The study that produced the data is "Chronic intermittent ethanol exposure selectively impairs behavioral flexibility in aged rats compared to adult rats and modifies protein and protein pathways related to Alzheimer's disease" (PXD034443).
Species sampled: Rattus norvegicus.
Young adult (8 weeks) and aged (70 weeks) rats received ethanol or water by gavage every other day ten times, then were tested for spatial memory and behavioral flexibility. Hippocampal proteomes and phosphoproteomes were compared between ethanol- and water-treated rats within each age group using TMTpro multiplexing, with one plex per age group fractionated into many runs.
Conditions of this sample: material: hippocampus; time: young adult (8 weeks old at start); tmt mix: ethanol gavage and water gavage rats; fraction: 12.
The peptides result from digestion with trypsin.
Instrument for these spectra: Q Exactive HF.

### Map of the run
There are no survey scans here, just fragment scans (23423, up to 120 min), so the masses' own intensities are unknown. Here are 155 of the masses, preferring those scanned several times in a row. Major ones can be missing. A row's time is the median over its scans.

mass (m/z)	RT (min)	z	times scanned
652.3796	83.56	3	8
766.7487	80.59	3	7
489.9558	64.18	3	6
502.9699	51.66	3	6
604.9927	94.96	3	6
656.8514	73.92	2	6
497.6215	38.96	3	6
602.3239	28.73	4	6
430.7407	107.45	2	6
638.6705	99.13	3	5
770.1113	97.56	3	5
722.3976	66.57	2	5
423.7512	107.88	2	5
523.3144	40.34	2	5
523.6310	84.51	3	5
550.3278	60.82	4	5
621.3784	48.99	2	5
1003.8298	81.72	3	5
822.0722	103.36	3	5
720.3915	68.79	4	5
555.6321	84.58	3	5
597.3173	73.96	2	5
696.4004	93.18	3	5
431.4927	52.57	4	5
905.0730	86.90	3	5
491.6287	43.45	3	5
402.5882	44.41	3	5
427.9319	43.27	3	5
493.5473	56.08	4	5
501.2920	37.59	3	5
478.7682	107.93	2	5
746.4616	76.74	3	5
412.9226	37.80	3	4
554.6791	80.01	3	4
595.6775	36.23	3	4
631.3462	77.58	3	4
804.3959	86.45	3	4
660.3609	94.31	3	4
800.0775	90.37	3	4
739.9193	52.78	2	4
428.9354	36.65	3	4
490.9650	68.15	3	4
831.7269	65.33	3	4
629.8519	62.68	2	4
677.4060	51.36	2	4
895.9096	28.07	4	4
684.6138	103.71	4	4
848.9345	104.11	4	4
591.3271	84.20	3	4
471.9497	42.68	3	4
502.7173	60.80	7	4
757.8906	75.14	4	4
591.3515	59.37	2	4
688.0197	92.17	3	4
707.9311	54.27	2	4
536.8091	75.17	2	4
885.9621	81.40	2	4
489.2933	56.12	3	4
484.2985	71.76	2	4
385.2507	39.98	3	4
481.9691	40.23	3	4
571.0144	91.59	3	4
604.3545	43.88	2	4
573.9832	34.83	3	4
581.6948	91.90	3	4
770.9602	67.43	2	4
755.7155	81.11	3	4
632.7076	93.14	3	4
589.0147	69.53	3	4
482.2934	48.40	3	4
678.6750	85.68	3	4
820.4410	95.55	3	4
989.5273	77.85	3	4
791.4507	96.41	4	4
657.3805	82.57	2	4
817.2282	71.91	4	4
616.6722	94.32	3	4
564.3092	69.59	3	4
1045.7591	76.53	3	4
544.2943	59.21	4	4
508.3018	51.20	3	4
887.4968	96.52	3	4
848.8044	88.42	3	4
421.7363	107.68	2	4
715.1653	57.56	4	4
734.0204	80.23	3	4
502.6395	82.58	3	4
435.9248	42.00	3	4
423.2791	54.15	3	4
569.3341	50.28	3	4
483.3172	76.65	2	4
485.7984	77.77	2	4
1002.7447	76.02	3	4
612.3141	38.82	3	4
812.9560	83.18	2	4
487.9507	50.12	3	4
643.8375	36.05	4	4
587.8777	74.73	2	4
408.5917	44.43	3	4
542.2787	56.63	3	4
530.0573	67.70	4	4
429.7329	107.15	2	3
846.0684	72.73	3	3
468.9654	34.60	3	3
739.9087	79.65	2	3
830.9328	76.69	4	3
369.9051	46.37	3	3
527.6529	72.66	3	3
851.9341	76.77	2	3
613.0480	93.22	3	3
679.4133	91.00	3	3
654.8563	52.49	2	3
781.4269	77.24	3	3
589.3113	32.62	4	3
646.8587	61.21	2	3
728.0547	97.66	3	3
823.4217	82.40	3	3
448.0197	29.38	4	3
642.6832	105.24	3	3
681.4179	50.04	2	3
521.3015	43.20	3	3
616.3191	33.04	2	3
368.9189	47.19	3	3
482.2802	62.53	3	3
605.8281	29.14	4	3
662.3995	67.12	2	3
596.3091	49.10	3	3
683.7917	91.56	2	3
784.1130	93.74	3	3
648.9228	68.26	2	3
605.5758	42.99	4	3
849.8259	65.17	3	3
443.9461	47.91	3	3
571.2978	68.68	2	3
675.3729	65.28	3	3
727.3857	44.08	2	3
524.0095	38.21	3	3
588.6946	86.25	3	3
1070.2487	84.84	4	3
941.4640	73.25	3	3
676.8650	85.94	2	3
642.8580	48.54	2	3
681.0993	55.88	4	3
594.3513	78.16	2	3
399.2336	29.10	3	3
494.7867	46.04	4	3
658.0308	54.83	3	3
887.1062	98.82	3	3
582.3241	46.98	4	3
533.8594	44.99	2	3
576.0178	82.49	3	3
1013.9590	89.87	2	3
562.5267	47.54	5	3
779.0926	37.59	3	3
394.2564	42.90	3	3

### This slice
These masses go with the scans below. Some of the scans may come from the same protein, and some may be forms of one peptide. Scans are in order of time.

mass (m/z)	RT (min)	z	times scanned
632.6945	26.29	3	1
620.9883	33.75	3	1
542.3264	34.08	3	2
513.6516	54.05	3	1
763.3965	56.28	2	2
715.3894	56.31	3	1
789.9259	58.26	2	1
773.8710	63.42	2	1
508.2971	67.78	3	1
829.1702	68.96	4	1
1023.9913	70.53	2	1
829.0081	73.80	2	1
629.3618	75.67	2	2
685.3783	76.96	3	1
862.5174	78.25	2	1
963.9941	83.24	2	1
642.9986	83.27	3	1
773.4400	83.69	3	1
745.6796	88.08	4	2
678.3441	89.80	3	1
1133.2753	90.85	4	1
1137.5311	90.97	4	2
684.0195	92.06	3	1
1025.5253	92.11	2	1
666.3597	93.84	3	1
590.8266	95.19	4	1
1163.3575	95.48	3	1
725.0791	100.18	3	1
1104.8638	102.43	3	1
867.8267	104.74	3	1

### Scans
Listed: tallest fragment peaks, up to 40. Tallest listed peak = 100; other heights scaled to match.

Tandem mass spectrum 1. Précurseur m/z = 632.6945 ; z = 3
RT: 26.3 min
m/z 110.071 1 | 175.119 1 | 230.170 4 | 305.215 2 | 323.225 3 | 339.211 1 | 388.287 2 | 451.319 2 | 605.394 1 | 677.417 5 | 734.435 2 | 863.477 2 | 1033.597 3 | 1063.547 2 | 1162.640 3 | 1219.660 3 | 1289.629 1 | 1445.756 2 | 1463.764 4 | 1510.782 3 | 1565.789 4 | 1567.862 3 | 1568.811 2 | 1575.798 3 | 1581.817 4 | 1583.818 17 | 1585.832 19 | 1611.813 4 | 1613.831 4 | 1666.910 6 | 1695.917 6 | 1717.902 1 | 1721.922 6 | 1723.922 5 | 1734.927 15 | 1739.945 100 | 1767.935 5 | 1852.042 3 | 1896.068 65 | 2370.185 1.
Candidate sequences:
* TAK[TMTpro]EEAERPEK[TMTpro] (0.90)
Protein: Glucosidase 2 subunit beta (Prkcsh, F7EM53)
Ion assignments: 305.215: cleaved tag; 339.211: y3++; 451.319: y1; 605.394: b3; 677.417: y3; 734.435: b4; 863.477: b5; 1033.597: y6; 1162.640: y7; 1219.660: b8; 1445.756: b10; 1896.068: precursor

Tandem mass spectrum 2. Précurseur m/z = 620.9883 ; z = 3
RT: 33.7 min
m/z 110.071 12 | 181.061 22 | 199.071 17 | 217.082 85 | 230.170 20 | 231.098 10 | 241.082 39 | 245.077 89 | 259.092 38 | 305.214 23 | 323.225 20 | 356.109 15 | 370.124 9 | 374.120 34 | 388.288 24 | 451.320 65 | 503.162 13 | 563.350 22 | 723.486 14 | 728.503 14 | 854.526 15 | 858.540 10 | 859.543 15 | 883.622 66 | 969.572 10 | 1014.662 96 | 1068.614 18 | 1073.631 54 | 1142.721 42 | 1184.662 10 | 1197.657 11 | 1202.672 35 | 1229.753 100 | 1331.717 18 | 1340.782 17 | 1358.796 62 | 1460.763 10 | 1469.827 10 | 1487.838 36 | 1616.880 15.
Candidate sequences:
* DEEEESQMK[TMTpro]K[TMTpro] (0.99)
Protein: Drebrin (Dbn1, Q07266)
Ion assignments: 217.082: a2; 231.098: int EE-CO; 241.082: int EE-H2O; 245.077: b2; 259.092: int EE; 305.214: cleaved tag; 356.109: b3-H2O; 374.120: b3; 451.320: y1; 503.162: b4; 563.350: y4-NH3++; 883.622: y2; 1014.662: y3; 1142.721: y4; 1229.753: y5; 1340.782: y6-H2O; 1358.796: y6; 1469.827: y7-H2O; 1487.838: y7; 1616.880: y8

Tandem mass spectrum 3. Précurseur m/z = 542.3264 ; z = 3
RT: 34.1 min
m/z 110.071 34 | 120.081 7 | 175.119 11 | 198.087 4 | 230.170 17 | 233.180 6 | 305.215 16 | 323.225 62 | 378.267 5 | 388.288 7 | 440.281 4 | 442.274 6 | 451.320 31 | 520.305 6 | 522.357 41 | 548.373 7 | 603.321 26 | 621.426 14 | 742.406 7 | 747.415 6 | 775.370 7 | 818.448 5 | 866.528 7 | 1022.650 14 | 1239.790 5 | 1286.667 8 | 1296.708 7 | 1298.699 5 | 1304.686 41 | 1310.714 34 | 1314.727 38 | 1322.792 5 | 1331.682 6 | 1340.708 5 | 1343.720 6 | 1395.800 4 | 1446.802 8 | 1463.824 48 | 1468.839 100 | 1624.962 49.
Candidate sequences:
* [TMTpro]-IK[TMTpro]GDVSNQR (0.90)
Protein: WASH complex subunit 2 (Washc2, Q80X08)
Ion assignments: 175.119: y1; 305.215: cleaved tag; 603.321: y5; 775.370: y7; 1022.650: b4; 1322.792: b7; 1624.962: precursor

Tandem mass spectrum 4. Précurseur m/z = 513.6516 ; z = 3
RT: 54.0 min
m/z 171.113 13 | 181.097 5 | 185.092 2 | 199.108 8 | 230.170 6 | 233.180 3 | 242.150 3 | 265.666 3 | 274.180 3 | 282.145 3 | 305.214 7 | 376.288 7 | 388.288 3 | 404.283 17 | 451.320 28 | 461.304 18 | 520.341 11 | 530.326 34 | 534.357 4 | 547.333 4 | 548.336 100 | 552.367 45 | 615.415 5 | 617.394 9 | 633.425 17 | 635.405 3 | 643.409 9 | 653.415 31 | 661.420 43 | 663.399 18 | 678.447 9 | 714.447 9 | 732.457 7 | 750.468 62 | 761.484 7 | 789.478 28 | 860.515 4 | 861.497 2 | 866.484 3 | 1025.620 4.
Candidate sequences:
* [TMTpro]-VGSLQPTTK[TMTpro] (0.99)
Protein: Leucine-rich repeat-containing protein 7 (Lrrc7, P70587)
Ion assignments: 171.113: int PT-CO; 181.097: int PT-H2O; 199.108: int PT; 242.150: int LQ; 305.214: cleaved tag; 376.288: a1; 404.283: b1; 451.320: y1; 461.304: b2; 520.341: a3; 530.326: b3-H2O; 534.357: y2-H2O; 548.336: b3; 552.367: y2; 633.425: a4; 635.405: y3-H2O; 643.409: b4-H2O; 653.415: y3; 661.420: b4; 732.457: y4-H2O; 750.468: y4; 761.484: a5; 789.478: b5; 860.515: y5-H2O; 861.497: y5-NH3

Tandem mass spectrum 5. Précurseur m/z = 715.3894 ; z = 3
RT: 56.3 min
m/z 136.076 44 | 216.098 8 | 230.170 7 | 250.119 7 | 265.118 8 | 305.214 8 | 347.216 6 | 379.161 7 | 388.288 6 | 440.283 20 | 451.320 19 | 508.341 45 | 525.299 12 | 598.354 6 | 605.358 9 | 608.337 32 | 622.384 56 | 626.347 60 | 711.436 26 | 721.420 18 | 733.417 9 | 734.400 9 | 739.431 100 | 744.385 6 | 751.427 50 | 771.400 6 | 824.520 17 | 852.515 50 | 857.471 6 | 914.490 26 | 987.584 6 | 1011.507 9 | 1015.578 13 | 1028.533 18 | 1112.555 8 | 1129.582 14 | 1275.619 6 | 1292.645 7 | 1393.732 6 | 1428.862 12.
Candidate sequences:
* [TMTpro]-YGTLIYTNYENGK[TMTpro] (0.99)
Protein: Glutathione S-transferase P (Gstp1, P04906)
Ion assignments: 136.076: immonium Y; 216.098: int TN; 265.118: int YT; 305.214: cleaved tag; 379.161: int YTN; 440.283: a1; 451.320: y1; 508.341: y2; 525.299: b2; 598.354: a3; 605.358: y3-NH3; 608.337: b3-H2O; 622.384: y3; 626.347: b3; 711.436: a4; 721.420: b4-H2O; 733.417: y4-H2O; 734.400: y4-NH3; 739.431: b4; 751.427: y4; 824.520: a5; 852.515: b5; 914.490: y5; 987.584: a6; 1011.507: y6-NH3; 1015.578: b6; 1028.533: y6; 1112.555: y7-NH3; 1129.582: y7; 1275.619: y8-NH3; 1292.645: y8; 1393.732: b9

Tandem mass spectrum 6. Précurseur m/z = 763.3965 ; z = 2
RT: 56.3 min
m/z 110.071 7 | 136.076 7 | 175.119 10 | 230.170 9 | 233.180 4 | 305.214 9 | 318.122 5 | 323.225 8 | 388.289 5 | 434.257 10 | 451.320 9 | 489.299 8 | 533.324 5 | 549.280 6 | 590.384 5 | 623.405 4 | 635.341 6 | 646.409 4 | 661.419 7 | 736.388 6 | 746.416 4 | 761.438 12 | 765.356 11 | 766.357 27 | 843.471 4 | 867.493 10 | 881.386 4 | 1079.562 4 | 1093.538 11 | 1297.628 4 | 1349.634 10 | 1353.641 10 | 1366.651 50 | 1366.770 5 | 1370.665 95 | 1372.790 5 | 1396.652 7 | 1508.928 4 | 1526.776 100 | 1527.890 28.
Candidate sequences:
* [TMTpro]-EVLDSETLC[Carbamidomethyl]R (0.90)
Protein: Serine/threonine-protein kinase STK11 (Stk11, D4AE59)
Ion assignments: 175.119: y1; 305.214: cleaved tag; 318.122: y2-NH3; 434.257: b1; 533.324: b2; 549.280: y4; 646.409: b3; 761.438: b4; 765.356: y6

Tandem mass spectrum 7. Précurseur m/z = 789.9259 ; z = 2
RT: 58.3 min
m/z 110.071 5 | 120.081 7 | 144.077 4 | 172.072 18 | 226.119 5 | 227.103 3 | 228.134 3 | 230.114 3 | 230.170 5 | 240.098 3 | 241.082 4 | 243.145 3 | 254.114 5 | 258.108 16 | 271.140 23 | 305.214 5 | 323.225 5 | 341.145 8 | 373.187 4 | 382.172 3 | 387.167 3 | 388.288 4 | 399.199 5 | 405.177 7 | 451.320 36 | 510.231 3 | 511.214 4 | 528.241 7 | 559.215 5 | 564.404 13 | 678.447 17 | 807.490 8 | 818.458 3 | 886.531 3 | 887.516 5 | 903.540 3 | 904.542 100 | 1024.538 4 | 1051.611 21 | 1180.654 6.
Candidate sequences:
* NGVQEFPENIK[TMTpro] (0.99)
Protein: Leucine-rich repeat-containing protein 7 (Lrrc7, P70587)
Ion assignments: 120.081: immonium F; 144.077: a2; 172.072: b2; 227.103: int PE; 228.134: int VQ; 230.114: int QE-CO; 240.098: int QE-H2O; 243.145: a3; 254.114: b3-NH3; 258.108: int QE; 271.140: b3; 305.214: cleaved tag; 341.145: int PEN; 382.172: b4-NH3; 387.167: int QEF-H2O; 399.199: b4; 405.177: int QEF; 451.320: y1; 510.231: b5-H2O; 511.214: b5-NH3; 528.241: b5; 564.404: y2; 678.447: y3; 807.490: y4; 886.531: y5-H2O; 887.516: y5-NH3; 904.542: y5; 1051.611: y6; 1180.654: y7

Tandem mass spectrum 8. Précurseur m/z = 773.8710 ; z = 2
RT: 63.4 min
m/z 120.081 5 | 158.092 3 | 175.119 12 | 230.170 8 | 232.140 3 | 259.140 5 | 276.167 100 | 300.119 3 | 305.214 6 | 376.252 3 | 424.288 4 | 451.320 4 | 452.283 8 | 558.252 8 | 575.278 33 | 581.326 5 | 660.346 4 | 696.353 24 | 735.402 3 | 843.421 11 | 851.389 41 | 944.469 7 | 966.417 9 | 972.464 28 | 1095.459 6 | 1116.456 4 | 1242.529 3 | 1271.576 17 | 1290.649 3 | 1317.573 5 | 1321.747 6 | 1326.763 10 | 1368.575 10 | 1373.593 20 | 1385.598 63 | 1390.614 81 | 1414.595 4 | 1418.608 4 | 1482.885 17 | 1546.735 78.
Candidate sequences:
* [TMTpro]-FEDFEPSDTR (0.99)
Protein: E3 ubiquitin-protein ligase HECTD3 (Hectd3, F1LVZ9)
Ion assignments: 120.081: immonium F; 158.092: y1-NH3; 175.119: y1; 259.140: y2-NH3; 276.167: y2; 300.119: int PSD; 305.214: cleaved tag; 424.288: a1; 452.283: b1; 558.252: y5-NH3; 575.278: y5; 581.326: b2; 696.353: b3; 843.421: b4; 851.389: y7; 944.469: a5; 966.417: y8; 972.464: b5; 1095.459: y9; 1271.576: b8; 1546.735: precursor

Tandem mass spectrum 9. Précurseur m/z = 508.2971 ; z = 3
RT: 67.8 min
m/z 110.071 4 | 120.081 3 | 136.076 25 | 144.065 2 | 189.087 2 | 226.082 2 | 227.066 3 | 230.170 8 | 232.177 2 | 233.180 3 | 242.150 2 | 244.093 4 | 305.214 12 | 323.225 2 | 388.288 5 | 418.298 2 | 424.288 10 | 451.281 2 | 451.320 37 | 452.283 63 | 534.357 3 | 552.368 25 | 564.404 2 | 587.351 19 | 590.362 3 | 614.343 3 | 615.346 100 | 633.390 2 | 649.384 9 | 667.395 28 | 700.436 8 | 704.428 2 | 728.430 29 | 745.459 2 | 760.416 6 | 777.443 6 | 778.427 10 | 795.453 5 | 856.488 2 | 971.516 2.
Candidate sequences:
* [TMTpro]-FYLQDTK[TMTpro] (0.99)
Protein: Sarcolemmal membrane-associated protein (Slmap, A0A8I5ZPF2)
Ion assignments: 120.081: immonium F; 136.076: immonium Y; 242.150: int LQ; 244.093: int QD; 305.214: cleaved tag; 424.288: a1; 451.320: y1; 452.283: b1; 534.357: y2-H2O; 552.368: y2; 587.351: a2; 615.346: b2; 649.384: y3-H2O; 667.395: y3; 700.436: a3; 728.430: b3; 777.443: y4-H2O; 778.427: y4-NH3; 795.453: y4; 856.488: b4; 971.516: b5

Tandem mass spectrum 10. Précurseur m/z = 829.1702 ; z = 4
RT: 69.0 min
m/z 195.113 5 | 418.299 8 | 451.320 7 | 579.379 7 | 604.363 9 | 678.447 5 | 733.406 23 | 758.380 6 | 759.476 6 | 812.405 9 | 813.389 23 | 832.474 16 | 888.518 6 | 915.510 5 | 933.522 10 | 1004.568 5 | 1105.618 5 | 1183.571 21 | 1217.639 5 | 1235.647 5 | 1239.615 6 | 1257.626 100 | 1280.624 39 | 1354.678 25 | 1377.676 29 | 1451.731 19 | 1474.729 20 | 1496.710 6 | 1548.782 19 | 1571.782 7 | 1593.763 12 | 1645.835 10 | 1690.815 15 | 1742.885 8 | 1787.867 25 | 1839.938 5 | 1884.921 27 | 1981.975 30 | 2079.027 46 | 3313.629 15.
Candidate sequences: unidentified

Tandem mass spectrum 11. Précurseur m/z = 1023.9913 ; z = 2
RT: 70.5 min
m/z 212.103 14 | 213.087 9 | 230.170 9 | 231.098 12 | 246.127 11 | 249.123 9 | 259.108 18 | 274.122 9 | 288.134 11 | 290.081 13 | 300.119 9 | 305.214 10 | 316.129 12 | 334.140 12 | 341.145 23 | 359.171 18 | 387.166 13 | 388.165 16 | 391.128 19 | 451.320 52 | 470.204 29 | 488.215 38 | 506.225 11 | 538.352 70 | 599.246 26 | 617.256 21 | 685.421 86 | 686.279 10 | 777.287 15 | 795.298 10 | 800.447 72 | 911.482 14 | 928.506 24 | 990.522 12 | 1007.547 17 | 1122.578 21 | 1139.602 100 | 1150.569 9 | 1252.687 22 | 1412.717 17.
Candidate sequences:
* EFGATEC[Carbamidomethyl]INPQDFSK[TMTpro] (0.98)
Protein: Alcohol dehydrogenase class-3 (Adh5, P12711)
Ion assignments: 212.103: int NP; 213.087: int TE-H2O; 231.098: int TE; 246.127: int C[Carbamidomethyl]I-CO; 249.123: a2; 259.108: b2-H2O; 274.122: int C[Carbamidomethyl]I; 290.081: int EC[Carbamidomethyl]; 305.214: cleaved tag; 316.129: b3-H2O; 334.140: b3; 341.145: int PQD; 387.166: b4-H2O; 388.165: int C[Carbamidomethyl]IN; 391.128: int TEC[Carbamidomethyl]; 451.320: y1; 488.215: b5-H2O; 506.225: b5; 538.352: y2; 617.256: b6-H2O; 685.421: y3; 777.287: b7-H2O; 795.298: b7; 800.447: y4; 911.482: y5-NH3; 928.506: y5; 1007.547: y6-H2O; 1122.578: y7-NH3; 1139.602: y7; 1252.687: y8; 1412.717: y9

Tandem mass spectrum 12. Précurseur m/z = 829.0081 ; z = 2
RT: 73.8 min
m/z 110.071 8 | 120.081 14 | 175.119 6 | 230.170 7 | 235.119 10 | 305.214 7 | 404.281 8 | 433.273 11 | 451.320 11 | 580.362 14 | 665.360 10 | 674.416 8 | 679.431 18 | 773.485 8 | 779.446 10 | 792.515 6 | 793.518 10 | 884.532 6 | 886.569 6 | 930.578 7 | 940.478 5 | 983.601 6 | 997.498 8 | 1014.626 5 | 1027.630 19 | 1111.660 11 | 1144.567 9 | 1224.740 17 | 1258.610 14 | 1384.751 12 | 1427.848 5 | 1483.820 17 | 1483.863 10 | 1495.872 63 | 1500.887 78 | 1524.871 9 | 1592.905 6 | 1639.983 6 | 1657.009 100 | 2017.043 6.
Candidate sequences:
* [TMTpro]-QIQVLQVQLQR (0.90)
Protein: Sarcolemmal membrane-associated protein (Slmap, A0A8I5ZPF2)
Ion assignments: 175.119: y1; 305.214: cleaved tag; 433.273: b1; 674.416: b3; 773.485: b4; 884.532: y7; 886.569: b5; 983.601: y8; 1014.626: b6; 1111.660: y9; 1224.740: y10; 1657.009: precursor

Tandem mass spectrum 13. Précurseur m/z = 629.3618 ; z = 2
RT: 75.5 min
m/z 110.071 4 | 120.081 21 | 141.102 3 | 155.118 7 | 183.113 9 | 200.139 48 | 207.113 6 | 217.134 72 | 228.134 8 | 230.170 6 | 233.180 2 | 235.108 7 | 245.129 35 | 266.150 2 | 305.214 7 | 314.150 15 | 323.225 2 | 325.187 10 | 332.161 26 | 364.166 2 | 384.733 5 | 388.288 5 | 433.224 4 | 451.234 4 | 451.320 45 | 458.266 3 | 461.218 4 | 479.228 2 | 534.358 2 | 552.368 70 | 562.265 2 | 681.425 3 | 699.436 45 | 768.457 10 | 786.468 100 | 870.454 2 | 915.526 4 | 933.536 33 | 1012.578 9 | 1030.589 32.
Candidate sequences:
* NLPFSFTK[TMTpro] (0.99)
Protein: Leucine-rich repeat-containing protein 7 (Lrrc7, P70587)
Ion assignments: 120.081: immonium F; 200.139: a2; 207.113: int FS-CO; 217.134: int PF-CO; 228.134: b2; 235.108: int FS; 245.129: int PF; 305.214: cleaved tag; 314.150: int PFS-H2O; 325.187: b3; 332.161: int PFS; 384.733: y4-H2O++; 451.320: y1; 458.266: y5-H2O++; 479.228: int PFSF; 534.358: y2-H2O; 552.368: y2; 681.425: y3-H2O; 699.436: y3; 768.457: y4-H2O; 786.468: y4; 915.526: y5-H2O; 933.536: y5; 1012.578: y6-H2O; 1030.589: y6

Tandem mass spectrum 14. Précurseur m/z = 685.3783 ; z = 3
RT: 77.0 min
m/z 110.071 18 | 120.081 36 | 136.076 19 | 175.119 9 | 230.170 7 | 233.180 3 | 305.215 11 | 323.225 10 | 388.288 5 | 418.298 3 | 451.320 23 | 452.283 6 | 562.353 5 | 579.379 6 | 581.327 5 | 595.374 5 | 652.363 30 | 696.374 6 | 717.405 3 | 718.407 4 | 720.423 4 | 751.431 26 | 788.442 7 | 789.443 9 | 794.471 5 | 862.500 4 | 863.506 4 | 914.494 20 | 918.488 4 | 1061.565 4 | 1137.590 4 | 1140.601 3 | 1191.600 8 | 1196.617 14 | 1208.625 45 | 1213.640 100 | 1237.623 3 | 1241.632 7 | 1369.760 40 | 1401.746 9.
Candidate sequences:
* [TMTpro]-FAEVYFAQSQQK[TMTpro] (0.98)
Protein: Malectin (Mlec, Q5FVQ4)
Ion assignments: 120.081: immonium F; 136.076: immonium Y; 305.215: cleaved tag; 451.320: y1; 452.283: b1; 562.353: y2-NH3; 579.379: y2; 652.363: b3; 751.431: b4; 794.471: y4; 914.494: b5; 1061.565: b6

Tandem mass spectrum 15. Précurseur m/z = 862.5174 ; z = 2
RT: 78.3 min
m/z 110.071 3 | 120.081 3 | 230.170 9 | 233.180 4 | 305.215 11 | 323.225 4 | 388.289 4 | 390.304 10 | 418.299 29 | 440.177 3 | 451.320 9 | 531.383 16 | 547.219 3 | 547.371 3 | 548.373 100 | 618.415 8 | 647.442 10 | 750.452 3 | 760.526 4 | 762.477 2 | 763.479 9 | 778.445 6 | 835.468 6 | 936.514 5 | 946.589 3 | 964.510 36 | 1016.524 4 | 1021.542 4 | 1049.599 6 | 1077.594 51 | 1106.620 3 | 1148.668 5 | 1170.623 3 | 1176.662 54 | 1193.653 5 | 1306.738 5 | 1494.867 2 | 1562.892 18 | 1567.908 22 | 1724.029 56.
Candidate sequences:
* [TMTpro]-ILSC[Carbamidomethyl]GELVPK[TMTpro] (0.99)
Protein: Peptidyl-prolyl cis-trans isomerase G (Ppig, O55035)
Ion assignments: 305.215: cleaved tag; 390.304: a1; 418.299: b1; 451.320: y1; 531.383: b2; 548.373: y2; 618.415: b3; 647.442: y3; 750.452: a4; 760.526: y4; 778.445: b4; 835.468: b5; 936.514: a6; 946.589: y6; 964.510: b6; 1049.599: a7; 1077.594: b7; 1106.620: y7; 1148.668: a8; 1176.662: b8; 1193.653: y8; 1306.738: y9; 1724.029: precursor

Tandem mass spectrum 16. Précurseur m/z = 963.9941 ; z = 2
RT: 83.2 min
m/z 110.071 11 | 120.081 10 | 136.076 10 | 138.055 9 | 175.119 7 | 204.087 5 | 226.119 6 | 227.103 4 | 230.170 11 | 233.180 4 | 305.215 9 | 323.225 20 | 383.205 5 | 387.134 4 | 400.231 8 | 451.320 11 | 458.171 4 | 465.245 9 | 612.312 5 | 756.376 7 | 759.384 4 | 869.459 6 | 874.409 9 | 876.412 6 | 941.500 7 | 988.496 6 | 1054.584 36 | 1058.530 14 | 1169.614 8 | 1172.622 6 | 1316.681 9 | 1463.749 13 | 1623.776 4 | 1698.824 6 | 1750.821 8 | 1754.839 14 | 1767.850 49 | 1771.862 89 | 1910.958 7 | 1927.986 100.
Candidate sequences:
* [TMTpro]-C[Carbamidomethyl]FFDIAINNQPAGR (0.90)
Protein: Peptidyl-prolyl cis-trans isomerase G (Ppig, O55035)
Ion assignments: 120.081: immonium F; 175.119: y1; 305.215: cleaved tag; 383.205: y4-NH3; 400.231: y4; 465.245: b1; 612.312: b2; 756.376: y7; 759.384: b3; 869.459: y8; 874.409: b4; 1058.530: b6

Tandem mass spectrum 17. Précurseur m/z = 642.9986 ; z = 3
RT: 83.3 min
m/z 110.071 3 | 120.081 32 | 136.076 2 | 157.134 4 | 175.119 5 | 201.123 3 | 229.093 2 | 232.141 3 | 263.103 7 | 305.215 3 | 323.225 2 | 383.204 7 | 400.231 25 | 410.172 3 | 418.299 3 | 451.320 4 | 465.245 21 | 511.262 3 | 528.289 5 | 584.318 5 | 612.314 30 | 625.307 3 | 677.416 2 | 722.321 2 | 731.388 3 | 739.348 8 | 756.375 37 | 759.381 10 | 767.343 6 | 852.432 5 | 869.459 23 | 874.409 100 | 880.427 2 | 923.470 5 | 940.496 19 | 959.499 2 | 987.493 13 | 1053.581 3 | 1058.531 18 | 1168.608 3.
The same neutral mass as scan 16, in a different charge state and at about the same time. Shared peaks include that scan's b2, b3, b4, b6, y1, y4, y7 and y8.
Candidate sequences:
* [TMTpro]-C[Carbamidomethyl]FFDIAINNQPAGR (0.99)
Protein: Peptidyl-prolyl cis-trans isomerase G (Ppig, O55035)
Ion assignments: 120.081: immonium F; 175.119: y1; 229.093: int NN; 232.141: y2; 263.103: int FD; 305.215: cleaved tag; 383.204: y4-NH3; 400.231: y4; 410.172: int FFD; 465.245: b1; 511.262: y5-NH3; 528.289: y5; 584.318: a2; 612.314: b2; 625.307: y6-NH3; 731.388: a3; 739.348: y7-NH3; 756.375: y7; 759.381: b3; 852.432: y8-NH3; 869.459: y8; 874.409: b4; 923.470: y9-NH3; 940.496: y9; 959.499: a5; 987.493: b5; 1053.581: y10; 1058.531: b6; 1168.608: y11

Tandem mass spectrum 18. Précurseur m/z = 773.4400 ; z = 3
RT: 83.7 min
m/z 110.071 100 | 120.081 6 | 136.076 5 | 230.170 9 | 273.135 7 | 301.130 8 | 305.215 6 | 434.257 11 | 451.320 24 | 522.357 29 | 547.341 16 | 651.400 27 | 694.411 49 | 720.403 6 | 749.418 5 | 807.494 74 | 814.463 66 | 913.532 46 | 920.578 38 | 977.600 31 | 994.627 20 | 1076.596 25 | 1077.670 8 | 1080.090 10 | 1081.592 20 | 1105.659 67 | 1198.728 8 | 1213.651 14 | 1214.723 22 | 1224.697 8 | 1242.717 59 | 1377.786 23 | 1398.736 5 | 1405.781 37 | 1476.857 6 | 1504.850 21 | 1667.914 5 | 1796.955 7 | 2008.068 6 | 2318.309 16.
Candidate sequences:
* [TMTpro]-ELFLLGQHYVYEAK[TMTpro] (0.99)
Protein: KIF-binding protein (Kifbp, Q4G074)
Ion assignments: 110.071: immonium H; 120.081: immonium F; 136.076: immonium Y; 273.135: int HY-CO; 301.130: int HY; 305.215: cleaved tag; 434.257: b1; 451.320: y1; 522.357: y2; 547.341: b2; 651.400: y3; 694.411: b3; 807.494: b4; 814.463: y4; 913.532: y5; 920.578: b5; 977.600: b6; 1076.596: y6; 1077.670: a7; 1105.659: b7; 1213.651: y7; 1214.723: a8; 1224.697: b8-H2O; 1242.717: b8; 1377.786: a9; 1398.736: y9; 1405.781: b9; 1476.857: a10; 1504.850: b10; 1667.914: b11; 1796.955: b12; 2318.309: precursor

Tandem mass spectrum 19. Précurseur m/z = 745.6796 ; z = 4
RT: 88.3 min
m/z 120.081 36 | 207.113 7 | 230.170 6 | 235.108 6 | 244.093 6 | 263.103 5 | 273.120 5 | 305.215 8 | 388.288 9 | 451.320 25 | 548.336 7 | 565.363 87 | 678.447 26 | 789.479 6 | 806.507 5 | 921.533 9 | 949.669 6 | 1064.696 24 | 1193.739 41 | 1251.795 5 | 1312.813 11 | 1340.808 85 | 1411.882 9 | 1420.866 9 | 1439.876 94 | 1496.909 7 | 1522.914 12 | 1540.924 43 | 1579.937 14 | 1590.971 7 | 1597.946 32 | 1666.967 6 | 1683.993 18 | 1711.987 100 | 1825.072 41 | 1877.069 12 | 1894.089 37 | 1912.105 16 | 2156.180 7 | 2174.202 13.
Candidate sequences:
* [TMTpro]-IK[TMTpro]VDEFVTGNLSFDQINK[TMTpro] (0.99)
Protein: Alcohol dehydrogenase class-3 (Adh5, P12711)
Ion assignments: 120.081: immonium F; 207.113: int SF-CO; 235.108: int SF; 244.093: int DQ; 263.103: int FD; 273.120: int TGN; 305.215: cleaved tag; 451.320: y1; 548.336: y2-NH3; 565.363: y2; 678.447: y3; 789.479: y4-NH3; 806.507: y4; 921.533: y5; 949.669: b3; 1064.696: b4; 1193.739: b5; 1312.813: a6; 1340.808: b6; 1411.882: a7; 1439.876: b7; 1522.914: b8-H2O; 1540.924: b8; 1579.937: b9-H2O; 1597.946: b9; 1683.993: a10; 1711.987: b10; 1825.072: b11; 1894.089: b12-H2O; 1912.105: b12; 2156.180: b14-H2O; 2174.202: b14

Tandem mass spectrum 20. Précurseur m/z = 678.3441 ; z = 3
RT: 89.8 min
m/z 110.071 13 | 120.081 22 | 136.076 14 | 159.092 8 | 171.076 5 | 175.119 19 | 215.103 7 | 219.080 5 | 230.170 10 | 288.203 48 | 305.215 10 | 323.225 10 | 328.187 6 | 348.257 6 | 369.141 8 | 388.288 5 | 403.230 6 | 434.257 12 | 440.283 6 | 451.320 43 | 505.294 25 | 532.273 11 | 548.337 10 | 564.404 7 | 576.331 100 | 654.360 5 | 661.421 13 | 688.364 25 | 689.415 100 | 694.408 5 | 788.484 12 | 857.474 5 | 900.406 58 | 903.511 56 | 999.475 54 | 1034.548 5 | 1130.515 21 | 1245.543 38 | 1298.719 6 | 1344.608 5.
Candidate sequences:
* [TMTpro]-EAALVDMVN[Ammonia-loss]DGVEDLR (0.75)
* something else (0.25)
Protein: Glutathione S-transferase P (Gstp1, P04906), if the peptide is right
Ion assignments: 175.119: y1; 215.103: int VD; 288.203: y2; 305.215: cleaved tag; 328.187: int LVD; 369.141: int VN[Ammonia-loss]DG; 403.230: y3; 434.257: b1; 505.294: b2; 532.273: y4; 548.337: a3; 576.331: b3; 661.421: a4; 688.364: y6; 689.415: b4; 788.484: b5; 900.406: y8; 903.511: b6; 999.475: y9; 1034.548: b7; 1130.515: y10; 1245.543: y11; 1344.608: y12

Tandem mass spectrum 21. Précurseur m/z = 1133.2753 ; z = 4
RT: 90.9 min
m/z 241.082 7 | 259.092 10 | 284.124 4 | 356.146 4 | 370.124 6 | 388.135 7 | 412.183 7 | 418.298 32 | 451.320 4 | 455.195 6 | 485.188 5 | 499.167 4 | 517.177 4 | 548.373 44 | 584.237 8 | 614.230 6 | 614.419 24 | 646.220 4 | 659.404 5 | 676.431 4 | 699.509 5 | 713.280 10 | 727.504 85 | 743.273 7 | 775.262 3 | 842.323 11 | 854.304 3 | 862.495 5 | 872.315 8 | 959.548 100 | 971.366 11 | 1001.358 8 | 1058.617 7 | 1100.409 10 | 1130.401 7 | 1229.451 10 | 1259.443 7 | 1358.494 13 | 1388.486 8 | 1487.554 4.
Candidate sequences:
* [TMTpro]-LPVLPPMEEEEEEEEPEEEEEEEEEEVPGEQPK[TMTpro] (0.90)
Protein: Glucosidase 2 subunit beta (Prkcsh, F7EM53)
Ion assignments: 241.082: int EE-H2O; 259.092: int EE; 284.124: int PGE; 356.146: int EEP; 370.124: int EEE-H2O; 388.135: int EEE; 412.183: int PGEQ; 418.298: b1; 451.320: y1; 455.195: int PPME; 485.188: int EEEP; 517.177: int EEEE; 548.373: y2; 584.237: int PPMEE; 614.230: int PEEEE; 614.419: b3; 659.404: y3-NH3; 676.431: y3; 699.509: a4; 713.280: int PPMEEE; 727.504: b4; 743.273: int PEEEEE; 862.495: y5; 959.548: y6; 1058.617: y7

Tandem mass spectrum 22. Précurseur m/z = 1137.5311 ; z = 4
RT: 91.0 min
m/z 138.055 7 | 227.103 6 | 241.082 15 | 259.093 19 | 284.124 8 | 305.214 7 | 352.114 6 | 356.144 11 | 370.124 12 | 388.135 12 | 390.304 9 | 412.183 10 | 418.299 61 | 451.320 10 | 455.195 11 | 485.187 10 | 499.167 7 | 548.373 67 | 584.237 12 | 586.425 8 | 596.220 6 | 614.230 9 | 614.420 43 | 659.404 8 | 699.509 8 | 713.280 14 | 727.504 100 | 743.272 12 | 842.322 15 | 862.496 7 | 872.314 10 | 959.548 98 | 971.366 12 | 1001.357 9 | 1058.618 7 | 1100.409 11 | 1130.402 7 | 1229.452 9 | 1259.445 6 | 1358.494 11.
Candidate sequences:
* [TMTpro]-LPVLPPM[Oxidation]EEEEEEEEPEEEEEEEEEEVPGEQPK[TMTpro] isolated at M+1 (0.80)
* something else (0.20)
Protein: Glucosidase 2 subunit beta (Prkcsh, F7EM53), if the peptide is right
Ion assignments: 227.103: int EP; 241.082: int EE-H2O; 259.093: int EE; 284.124: int PGE; 305.214: cleaved tag; 356.144: int EEP; 370.124: int EEE-H2O; 388.135: int EEE; 390.304: a1; 412.183: int PGEQ; 418.299: b1; 451.320: y1; 485.187: int EEEP; 548.373: y2; 586.425: a3; 614.230: int PEEEE; 614.420: b3; 659.404: y3-NH3; 699.509: a4; 727.504: b4; 743.272: int PEEEEE; 862.496: y5; 959.548: y6; 1058.618: y7

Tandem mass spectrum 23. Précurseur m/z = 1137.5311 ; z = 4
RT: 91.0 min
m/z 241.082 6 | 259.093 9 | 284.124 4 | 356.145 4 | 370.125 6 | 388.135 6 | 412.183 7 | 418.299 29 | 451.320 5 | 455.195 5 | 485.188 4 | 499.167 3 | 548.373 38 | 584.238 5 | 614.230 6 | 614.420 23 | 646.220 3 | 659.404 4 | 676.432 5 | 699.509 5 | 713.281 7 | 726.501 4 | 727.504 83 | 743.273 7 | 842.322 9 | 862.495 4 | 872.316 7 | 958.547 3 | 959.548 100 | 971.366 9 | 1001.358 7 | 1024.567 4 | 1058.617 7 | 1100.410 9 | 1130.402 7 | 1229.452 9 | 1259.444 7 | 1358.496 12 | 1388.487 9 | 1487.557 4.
Candidate sequences:
* [TMTpro]-LPVLPPM[Oxidation]EEEEEEEEPEEEEEEEEEEVPGEQPK[TMTpro] isolated at M+1 (0.80)
* something else (0.20)
Protein: Glucosidase 2 subunit beta (Prkcsh, F7EM53), if the peptide is right
Ion assignments: 241.082: int EE-H2O; 259.093: int EE; 284.124: int PGE; 356.145: int EEP; 370.125: int EEE-H2O; 388.135: int EEE; 412.183: int PGEQ; 418.299: b1; 451.320: y1; 485.188: int EEEP; 548.373: y2; 614.230: int PEEEE; 614.420: b3; 659.404: y3-NH3; 676.432: y3; 699.509: a4; 727.504: b4; 743.273: int PEEEEE; 862.495: y5; 959.548: y6; 1058.617: y7

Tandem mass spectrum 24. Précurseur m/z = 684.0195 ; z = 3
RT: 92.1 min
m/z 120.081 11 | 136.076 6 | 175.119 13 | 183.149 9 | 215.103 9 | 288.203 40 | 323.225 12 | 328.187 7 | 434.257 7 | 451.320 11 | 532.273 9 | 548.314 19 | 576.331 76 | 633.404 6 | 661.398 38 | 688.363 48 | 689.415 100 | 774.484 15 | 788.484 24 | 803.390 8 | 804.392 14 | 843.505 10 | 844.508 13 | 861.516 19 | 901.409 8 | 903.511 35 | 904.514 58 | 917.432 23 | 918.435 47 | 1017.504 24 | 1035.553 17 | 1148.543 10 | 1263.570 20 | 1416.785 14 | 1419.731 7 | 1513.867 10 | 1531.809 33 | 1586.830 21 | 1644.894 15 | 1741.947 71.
Candidate sequences:
* [TMTpro]-EAALVDMVNDGVEDLR (0.99)
Protein: Glutathione S-transferase P (Gstp1, P04906)
Ion assignments: 175.119: y1; 215.103: int VD; 288.203: y2; 328.187: int LVD; 434.257: b1; 532.273: y4; 576.331: b3; 688.363: y6; 689.415: b4; 788.484: b5; 803.390: y7; 903.511: b6; 917.432: y8

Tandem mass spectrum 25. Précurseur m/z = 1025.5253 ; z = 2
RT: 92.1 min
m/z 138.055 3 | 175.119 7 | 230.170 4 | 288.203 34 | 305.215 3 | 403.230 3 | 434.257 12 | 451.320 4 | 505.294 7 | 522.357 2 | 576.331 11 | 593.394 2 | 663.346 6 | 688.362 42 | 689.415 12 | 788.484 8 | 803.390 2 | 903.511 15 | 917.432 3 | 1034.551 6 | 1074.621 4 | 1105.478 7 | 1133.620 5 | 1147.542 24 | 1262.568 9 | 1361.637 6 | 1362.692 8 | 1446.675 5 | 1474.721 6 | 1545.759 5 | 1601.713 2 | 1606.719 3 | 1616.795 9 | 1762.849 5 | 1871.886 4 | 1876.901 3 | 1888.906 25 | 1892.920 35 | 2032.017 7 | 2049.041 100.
The same neutral mass as scan 24, in a different charge state and at about the same time. Shared peaks include scan 24's b4, b5, b6, y1, y2, y6, y7 and y8.
Candidate sequences:
* [TMTpro]-EAALVDMVNDGVEDLR (0.99)
Protein: Glutathione S-transferase P (Gstp1, P04906)
Ion assignments: 175.119: y1; 288.203: y2; 305.215: cleaved tag; 403.230: y3; 434.257: b1; 505.294: b2; 576.331: b3; 688.362: y6; 689.415: b4; 788.484: b5; 803.390: y7; 903.511: b6; 917.432: y8; 1034.551: b7; 1133.620: b8; 1147.542: y10; 1262.568: y11; 1361.637: y12; 1362.692: b10; 1474.721: y13; 1545.759: y14; 1616.795: y15; 1762.849: b14

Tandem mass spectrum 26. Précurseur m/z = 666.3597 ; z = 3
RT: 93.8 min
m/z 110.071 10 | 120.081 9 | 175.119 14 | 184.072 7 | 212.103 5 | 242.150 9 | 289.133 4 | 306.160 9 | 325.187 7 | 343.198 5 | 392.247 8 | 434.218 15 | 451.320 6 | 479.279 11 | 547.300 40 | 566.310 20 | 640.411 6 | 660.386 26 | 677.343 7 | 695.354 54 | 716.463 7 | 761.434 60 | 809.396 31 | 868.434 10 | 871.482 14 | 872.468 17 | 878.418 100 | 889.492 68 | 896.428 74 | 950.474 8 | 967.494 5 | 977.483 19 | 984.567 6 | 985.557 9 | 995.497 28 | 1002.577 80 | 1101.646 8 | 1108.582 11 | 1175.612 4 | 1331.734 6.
Candidate sequences:
* [TMTpro]-SSSENSVLQTLLQMR (0.99)
Protein: Mitochondrial ribosomal protein S35 (Mrps35, A0ABK0LF84)
Ion assignments: 175.119: y1; 242.150: int LQ; 289.133: y2-NH3; 306.160: y2; 325.187: int LQT-H2O; 343.198: int LQT; 392.247: b1; 434.218: y3; 479.279: b2; 547.300: y4; 566.310: b3; 660.386: y5; 677.343: b4-H2O; 695.354: b4; 761.434: y6; 809.396: b5; 868.434: a6; 871.482: y7-H2O; 872.468: y7-NH3; 878.418: b6-H2O; 889.492: y7; 896.428: b6; 977.483: b7-H2O; 984.567: y8-H2O; 985.557: y8-NH3; 995.497: b7; 1002.577: y8; 1101.646: y9; 1108.582: b8

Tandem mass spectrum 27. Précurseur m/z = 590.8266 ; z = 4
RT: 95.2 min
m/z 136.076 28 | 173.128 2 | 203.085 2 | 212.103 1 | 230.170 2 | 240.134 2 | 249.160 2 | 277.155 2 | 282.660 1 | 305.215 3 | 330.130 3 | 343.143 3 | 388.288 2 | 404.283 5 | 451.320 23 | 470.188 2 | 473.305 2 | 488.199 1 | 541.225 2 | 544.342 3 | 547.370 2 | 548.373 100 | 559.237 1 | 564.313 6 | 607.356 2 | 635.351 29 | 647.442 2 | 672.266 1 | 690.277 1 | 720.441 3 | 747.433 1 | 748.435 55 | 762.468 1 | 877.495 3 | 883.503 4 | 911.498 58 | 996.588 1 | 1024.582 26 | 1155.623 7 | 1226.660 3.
Candidate sequences:
* [TMTpro]-VC[Carbamidomethyl]ALYIMAGTVDDVPK[TMTpro] (0.99)
Protein: Malectin (Mlec, Q5FVQ4)
Ion assignments: 136.076: immonium Y; 203.085: int MA; 249.160: int LY-CO; 277.155: int LY; 305.215: cleaved tag; 330.130: int VDD; 404.283: b1; 451.320: y1; 548.373: y2; 564.313: b2; 607.356: a3; 635.351: b3; 647.442: y3; 720.441: a4; 748.435: b4; 762.468: y4; 877.495: y5; 883.503: a5; 911.498: b5; 996.588: a6; 1024.582: b6; 1155.623: b7; 1226.660: b8

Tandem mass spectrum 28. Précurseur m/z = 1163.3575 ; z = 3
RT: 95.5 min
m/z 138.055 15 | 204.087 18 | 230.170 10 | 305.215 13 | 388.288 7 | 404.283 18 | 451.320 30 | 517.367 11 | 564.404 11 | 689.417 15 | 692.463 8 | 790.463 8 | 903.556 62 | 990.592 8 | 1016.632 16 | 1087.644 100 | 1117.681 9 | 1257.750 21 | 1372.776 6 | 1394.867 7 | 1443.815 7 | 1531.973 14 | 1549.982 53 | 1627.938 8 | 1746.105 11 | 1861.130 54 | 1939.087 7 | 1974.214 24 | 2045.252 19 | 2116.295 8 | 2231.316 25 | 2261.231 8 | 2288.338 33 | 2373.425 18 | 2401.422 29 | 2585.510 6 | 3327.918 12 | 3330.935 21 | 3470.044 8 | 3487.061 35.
Candidate sequences:
* [TMTpro]-VLGDTLLTK[TMTpro]PVDIAADGLPSPNQLK[TMTpro] (0.99)
Protein: 1-phosphatidylinositol 4,5-bisphosphate phosphodiesterase gamma-1 (Plcg1, P10686)
Ion assignments: 305.215: cleaved tag; 404.283: b1; 451.320: y1; 517.367: b2; 564.404: y2; 689.417: b4; 692.463: y3; 790.463: b5; 903.556: b6; 990.592: y6; 1016.632: b7; 1087.644: y7; 1117.681: b8; 1257.750: y9; 1372.776: y10; 1443.815: y11; 1531.973: b9-H2O; 1549.982: b9; 1627.938: y13; 1746.105: b11; 1861.130: b12; 1939.087: y16; 1974.214: b13; 2045.252: b14; 2116.295: b15; 2231.316: b16; 2288.338: b17; 2373.425: a18; 2401.422: b18; 2585.510: b20

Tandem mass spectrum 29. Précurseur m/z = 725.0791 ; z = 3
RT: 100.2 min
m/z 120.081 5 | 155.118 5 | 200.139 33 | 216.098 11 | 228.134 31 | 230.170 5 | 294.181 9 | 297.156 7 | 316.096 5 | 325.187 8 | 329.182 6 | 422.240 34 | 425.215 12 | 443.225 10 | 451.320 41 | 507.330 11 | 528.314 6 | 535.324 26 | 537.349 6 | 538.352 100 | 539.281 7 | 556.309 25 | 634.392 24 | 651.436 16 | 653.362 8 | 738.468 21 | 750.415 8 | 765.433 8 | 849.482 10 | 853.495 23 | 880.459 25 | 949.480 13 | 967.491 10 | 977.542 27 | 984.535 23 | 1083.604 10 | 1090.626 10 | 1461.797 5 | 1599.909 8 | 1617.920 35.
Candidate sequences:
* NLSQLPPVQIVMDSLSK[TMTpro] (0.99)
Protein: Hydroxyacid-oxoacid transhydrogenase, mitochondrial (Adhfe1, Q4QQW3)
Ion assignments: 200.139: a2; 216.098: int SQ; 228.134: b2; 294.181: int PPV; 297.156: b3-H2O; 325.187: int PVQ; 329.182: int LSQ; 422.240: int PPVQ; 425.215: b4-H2O; 443.225: b4; 451.320: y1; 528.314: a5; 535.324: int PPVQI; 538.352: y2; 539.281: b5-NH3; 556.309: b5; 634.392: int PPVQIV; 651.436: y3; 653.362: b6; 738.468: y4; 750.415: b7; 849.482: b8; 853.495: y5; 977.542: b9; 984.535: y6; 1083.604: y7; 1090.626: b10; 1599.909: y12-H2O; 1617.920: y12

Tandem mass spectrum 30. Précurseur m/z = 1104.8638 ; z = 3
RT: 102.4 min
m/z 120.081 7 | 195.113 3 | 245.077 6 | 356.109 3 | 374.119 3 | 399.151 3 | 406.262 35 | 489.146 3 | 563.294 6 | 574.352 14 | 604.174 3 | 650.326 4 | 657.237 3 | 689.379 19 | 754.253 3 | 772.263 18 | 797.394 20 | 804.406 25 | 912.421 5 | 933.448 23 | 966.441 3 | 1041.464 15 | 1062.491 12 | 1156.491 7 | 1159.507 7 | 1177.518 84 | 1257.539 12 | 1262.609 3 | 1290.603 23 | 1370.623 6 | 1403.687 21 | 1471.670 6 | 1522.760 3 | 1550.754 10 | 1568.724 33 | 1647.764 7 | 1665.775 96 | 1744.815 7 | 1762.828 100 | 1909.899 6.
Candidate sequences:
* [TMTpro]-TPADDEEDILFPPPTLTDEDFSPFGSR (0.99)
Protein: WASH complex subunit 2 (Washc2, Q80X08)
Ion assignments: 120.081: immonium F; 195.113: int PP; 245.077: int DE; 356.109: int DEE-H2O; 374.119: int DEE; 399.151: int PADD; 406.262: b1; 489.146: int DDEE; 563.294: y5; 574.352: b3; 650.326: y6; 657.237: int PADDEE; 689.379: b4; 797.394: y7; 804.406: b5; 912.421: y8; 933.448: b6; 1041.464: y9; 1062.491: b7; 1156.491: y10; 1159.507: b8-H2O; 1177.518: b8; 1257.539: y11; 1262.609: a9; 1290.603: b9; 1370.623: y12; 1403.687: b10; 1471.670: y13; 1522.760: a11; 1550.754: b11; 1568.724: y14; 1647.764: y15-H2O; 1665.775: y15; 1744.815: y16-H2O; 1762.828: y16; 1909.899: y17

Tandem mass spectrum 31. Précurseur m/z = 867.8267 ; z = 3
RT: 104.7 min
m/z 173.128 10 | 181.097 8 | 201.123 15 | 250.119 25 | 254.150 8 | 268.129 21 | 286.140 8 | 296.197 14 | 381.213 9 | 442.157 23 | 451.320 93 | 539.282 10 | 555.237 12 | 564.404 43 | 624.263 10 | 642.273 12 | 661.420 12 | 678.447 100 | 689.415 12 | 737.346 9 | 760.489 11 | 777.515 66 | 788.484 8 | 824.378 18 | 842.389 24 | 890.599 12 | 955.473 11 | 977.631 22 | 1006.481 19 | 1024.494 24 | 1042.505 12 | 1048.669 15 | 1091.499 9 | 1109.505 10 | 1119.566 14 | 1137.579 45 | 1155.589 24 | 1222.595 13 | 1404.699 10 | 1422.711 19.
Candidate sequences:
* LSIPDNDLSSLPTSIASLVNLK[TMTpro] (0.95)
Protein: Leucine-rich repeat-containing protein 7 (Lrrc7, P70587)
Ion assignments: 173.128: a2; 201.123: b2; 268.129: int PTS-H2O; 286.140: int PTS; 296.197: b3-H2O; 442.157: int PDND; 451.320: y1; 555.237: int PDNDL; 564.404: y2; 642.273: int PDNDLS; 661.420: y3-NH3; 678.447: y3; 737.346: b7-H2O; 760.489: y4-NH3; 777.515: y4; 890.599: y5; 955.473: b9; 977.631: y6; 1024.494: b10-H2O; 1042.505: b10; 1048.669: y7; 1137.579: b11-H2O; 1155.589: b11; 1422.711: b14-H2O

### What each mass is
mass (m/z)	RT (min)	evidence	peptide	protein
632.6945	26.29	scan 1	TAK[TMTpro]EEAERPEK[TMTpro]	Prkcsh
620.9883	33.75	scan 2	DEEEESQMK[TMTpro]K[TMTpro]	Dbn1
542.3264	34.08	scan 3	[TMTpro]-IK[TMTpro]GDVSNQR	Washc2
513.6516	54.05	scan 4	[TMTpro]-VGSLQPTTK[TMTpro]	Lrrc7
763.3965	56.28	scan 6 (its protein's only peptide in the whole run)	[TMTpro]-EVLDSETLC[Carbamidomethyl]R	Stk11 (rests on one peptide)
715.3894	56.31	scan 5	[TMTpro]-YGTLIYTNYENGK[TMTpro]	Gstp1
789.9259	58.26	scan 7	NGVQEFPENIK[TMTpro]	Lrrc7
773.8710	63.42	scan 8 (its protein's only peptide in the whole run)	[TMTpro]-FEDFEPSDTR	Hectd3 (rests on one peptide)
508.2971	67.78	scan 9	[TMTpro]-FYLQDTK[TMTpro]	Slmap
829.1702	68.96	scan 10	unknown	-
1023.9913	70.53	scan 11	EFGATEC[Carbamidomethyl]INPQDFSK[TMTpro]	Adh5
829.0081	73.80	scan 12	[TMTpro]-QIQVLQVQLQR	Slmap
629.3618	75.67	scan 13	NLPFSFTK[TMTpro]	Lrrc7
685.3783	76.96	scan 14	[TMTpro]-FAEVYFAQSQQK[TMTpro]	Mlec
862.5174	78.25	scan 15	[TMTpro]-ILSC[Carbamidomethyl]GELVPK[TMTpro]	Ppig
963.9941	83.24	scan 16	[TMTpro]-C[Carbamidomethyl]FFDIAINNQPAGR	Ppig
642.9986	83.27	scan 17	[TMTpro]-C[Carbamidomethyl]FFDIAINNQPAGR	Ppig
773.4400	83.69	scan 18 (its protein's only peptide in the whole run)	[TMTpro]-ELFLLGQHYVYEAK[TMTpro]	Kifbp (rests on one peptide)
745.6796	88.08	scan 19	[TMTpro]-IK[TMTpro]VDEFVTGNLSFDQINK[TMTpro]	Adh5
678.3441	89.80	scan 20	[TMTpro]-EAALVDMVN[Ammonia-loss]DGVEDLR (uncertain)	Gstp1, if the peptide is right
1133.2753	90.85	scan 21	[TMTpro]-LPVLPPMEEEEEEEEPEEEEEEEEEEVPGEQPK[TMTpro]	Prkcsh
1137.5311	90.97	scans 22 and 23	[TMTpro]-LPVLPPM[Oxidation]EEEEEEEEPEEEEEEEEEEVPGEQPK[TMTpro] isolated at M+1 (uncertain)	Prkcsh, if the peptide is right
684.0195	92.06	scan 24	[TMTpro]-EAALVDMVNDGVEDLR	Gstp1
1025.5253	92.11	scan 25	[TMTpro]-EAALVDMVNDGVEDLR	Gstp1
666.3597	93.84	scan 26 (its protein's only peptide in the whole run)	[TMTpro]-SSSENSVLQTLLQMR	Mrps35 (rests on one peptide)
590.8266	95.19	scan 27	[TMTpro]-VC[Carbamidomethyl]ALYIMAGTVDDVPK[TMTpro]	Mlec
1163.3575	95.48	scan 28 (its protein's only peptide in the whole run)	[TMTpro]-VLGDTLLTK[TMTpro]PVDIAADGLPSPNQLK[TMTpro]	Plcg1 (rests on one peptide)
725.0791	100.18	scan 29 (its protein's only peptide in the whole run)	NLSQLPPVQIVMDSLSK[TMTpro]	Adhfe1 (rests on one peptide)
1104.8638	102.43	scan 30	[TMTpro]-TPADDEEDILFPPPTLTDEDFSPFGSR	Washc2
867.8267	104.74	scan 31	LSIPDNDLSSLPTSIASLVNLK[TMTpro]	Lrrc7

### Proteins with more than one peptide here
- Scans 1 and 21: 2 peptides of Glucosidase 2 subunit beta (Prkcsh, F7EM53). These scans cover residues 177-187 and 301-333 of its 525 residues. Scans 22 and 23 may belong here too.
- Scans 3 and 30: 2 peptides of WASH complex subunit 2 (Washc2, Q80X08). These scans cover residues 292-300 and 321-347 of its 1328 residues.
- Scans 4, 7, 13 and 31: 4 peptides of Leucine-rich repeat-containing protein 7 (Lrrc7, P70587). These scans cover residues 74-95, 102-112, 382-389 and 706-714 of its 1490 residues.
- Scans 5, 24 and 25: 2 peptides of Glutathione S-transferase P (Gstp1, P04906). These scans cover residues 86-101 and 104-116 of its 210 residues. Scan 20 may belong here too.
- Scans 9 and 12: 2 peptides of Sarcolemmal membrane-associated protein (Slmap, A0A8I5ZPF2). These scans cover residues 67-73 and 544-554 of its 828 residues.
- Scans 11 and 19: 2 peptides of Alcohol dehydrogenase class-3 (Adh5, P12711). These scans cover residues 234-248 and 340-357 of its 374 residues.
- Scans 14 and 27: 2 peptides of Malectin (Mlec, Q5FVQ4). These scans cover residues 126-137 and 204-219 of its 291 residues.
- Scans 15, 16 and 17: 2 peptides of Peptidyl-prolyl cis-trans isomerase G (Ppig, O55035). These scans cover residues 10-23 and 171-180 of its 752 residues.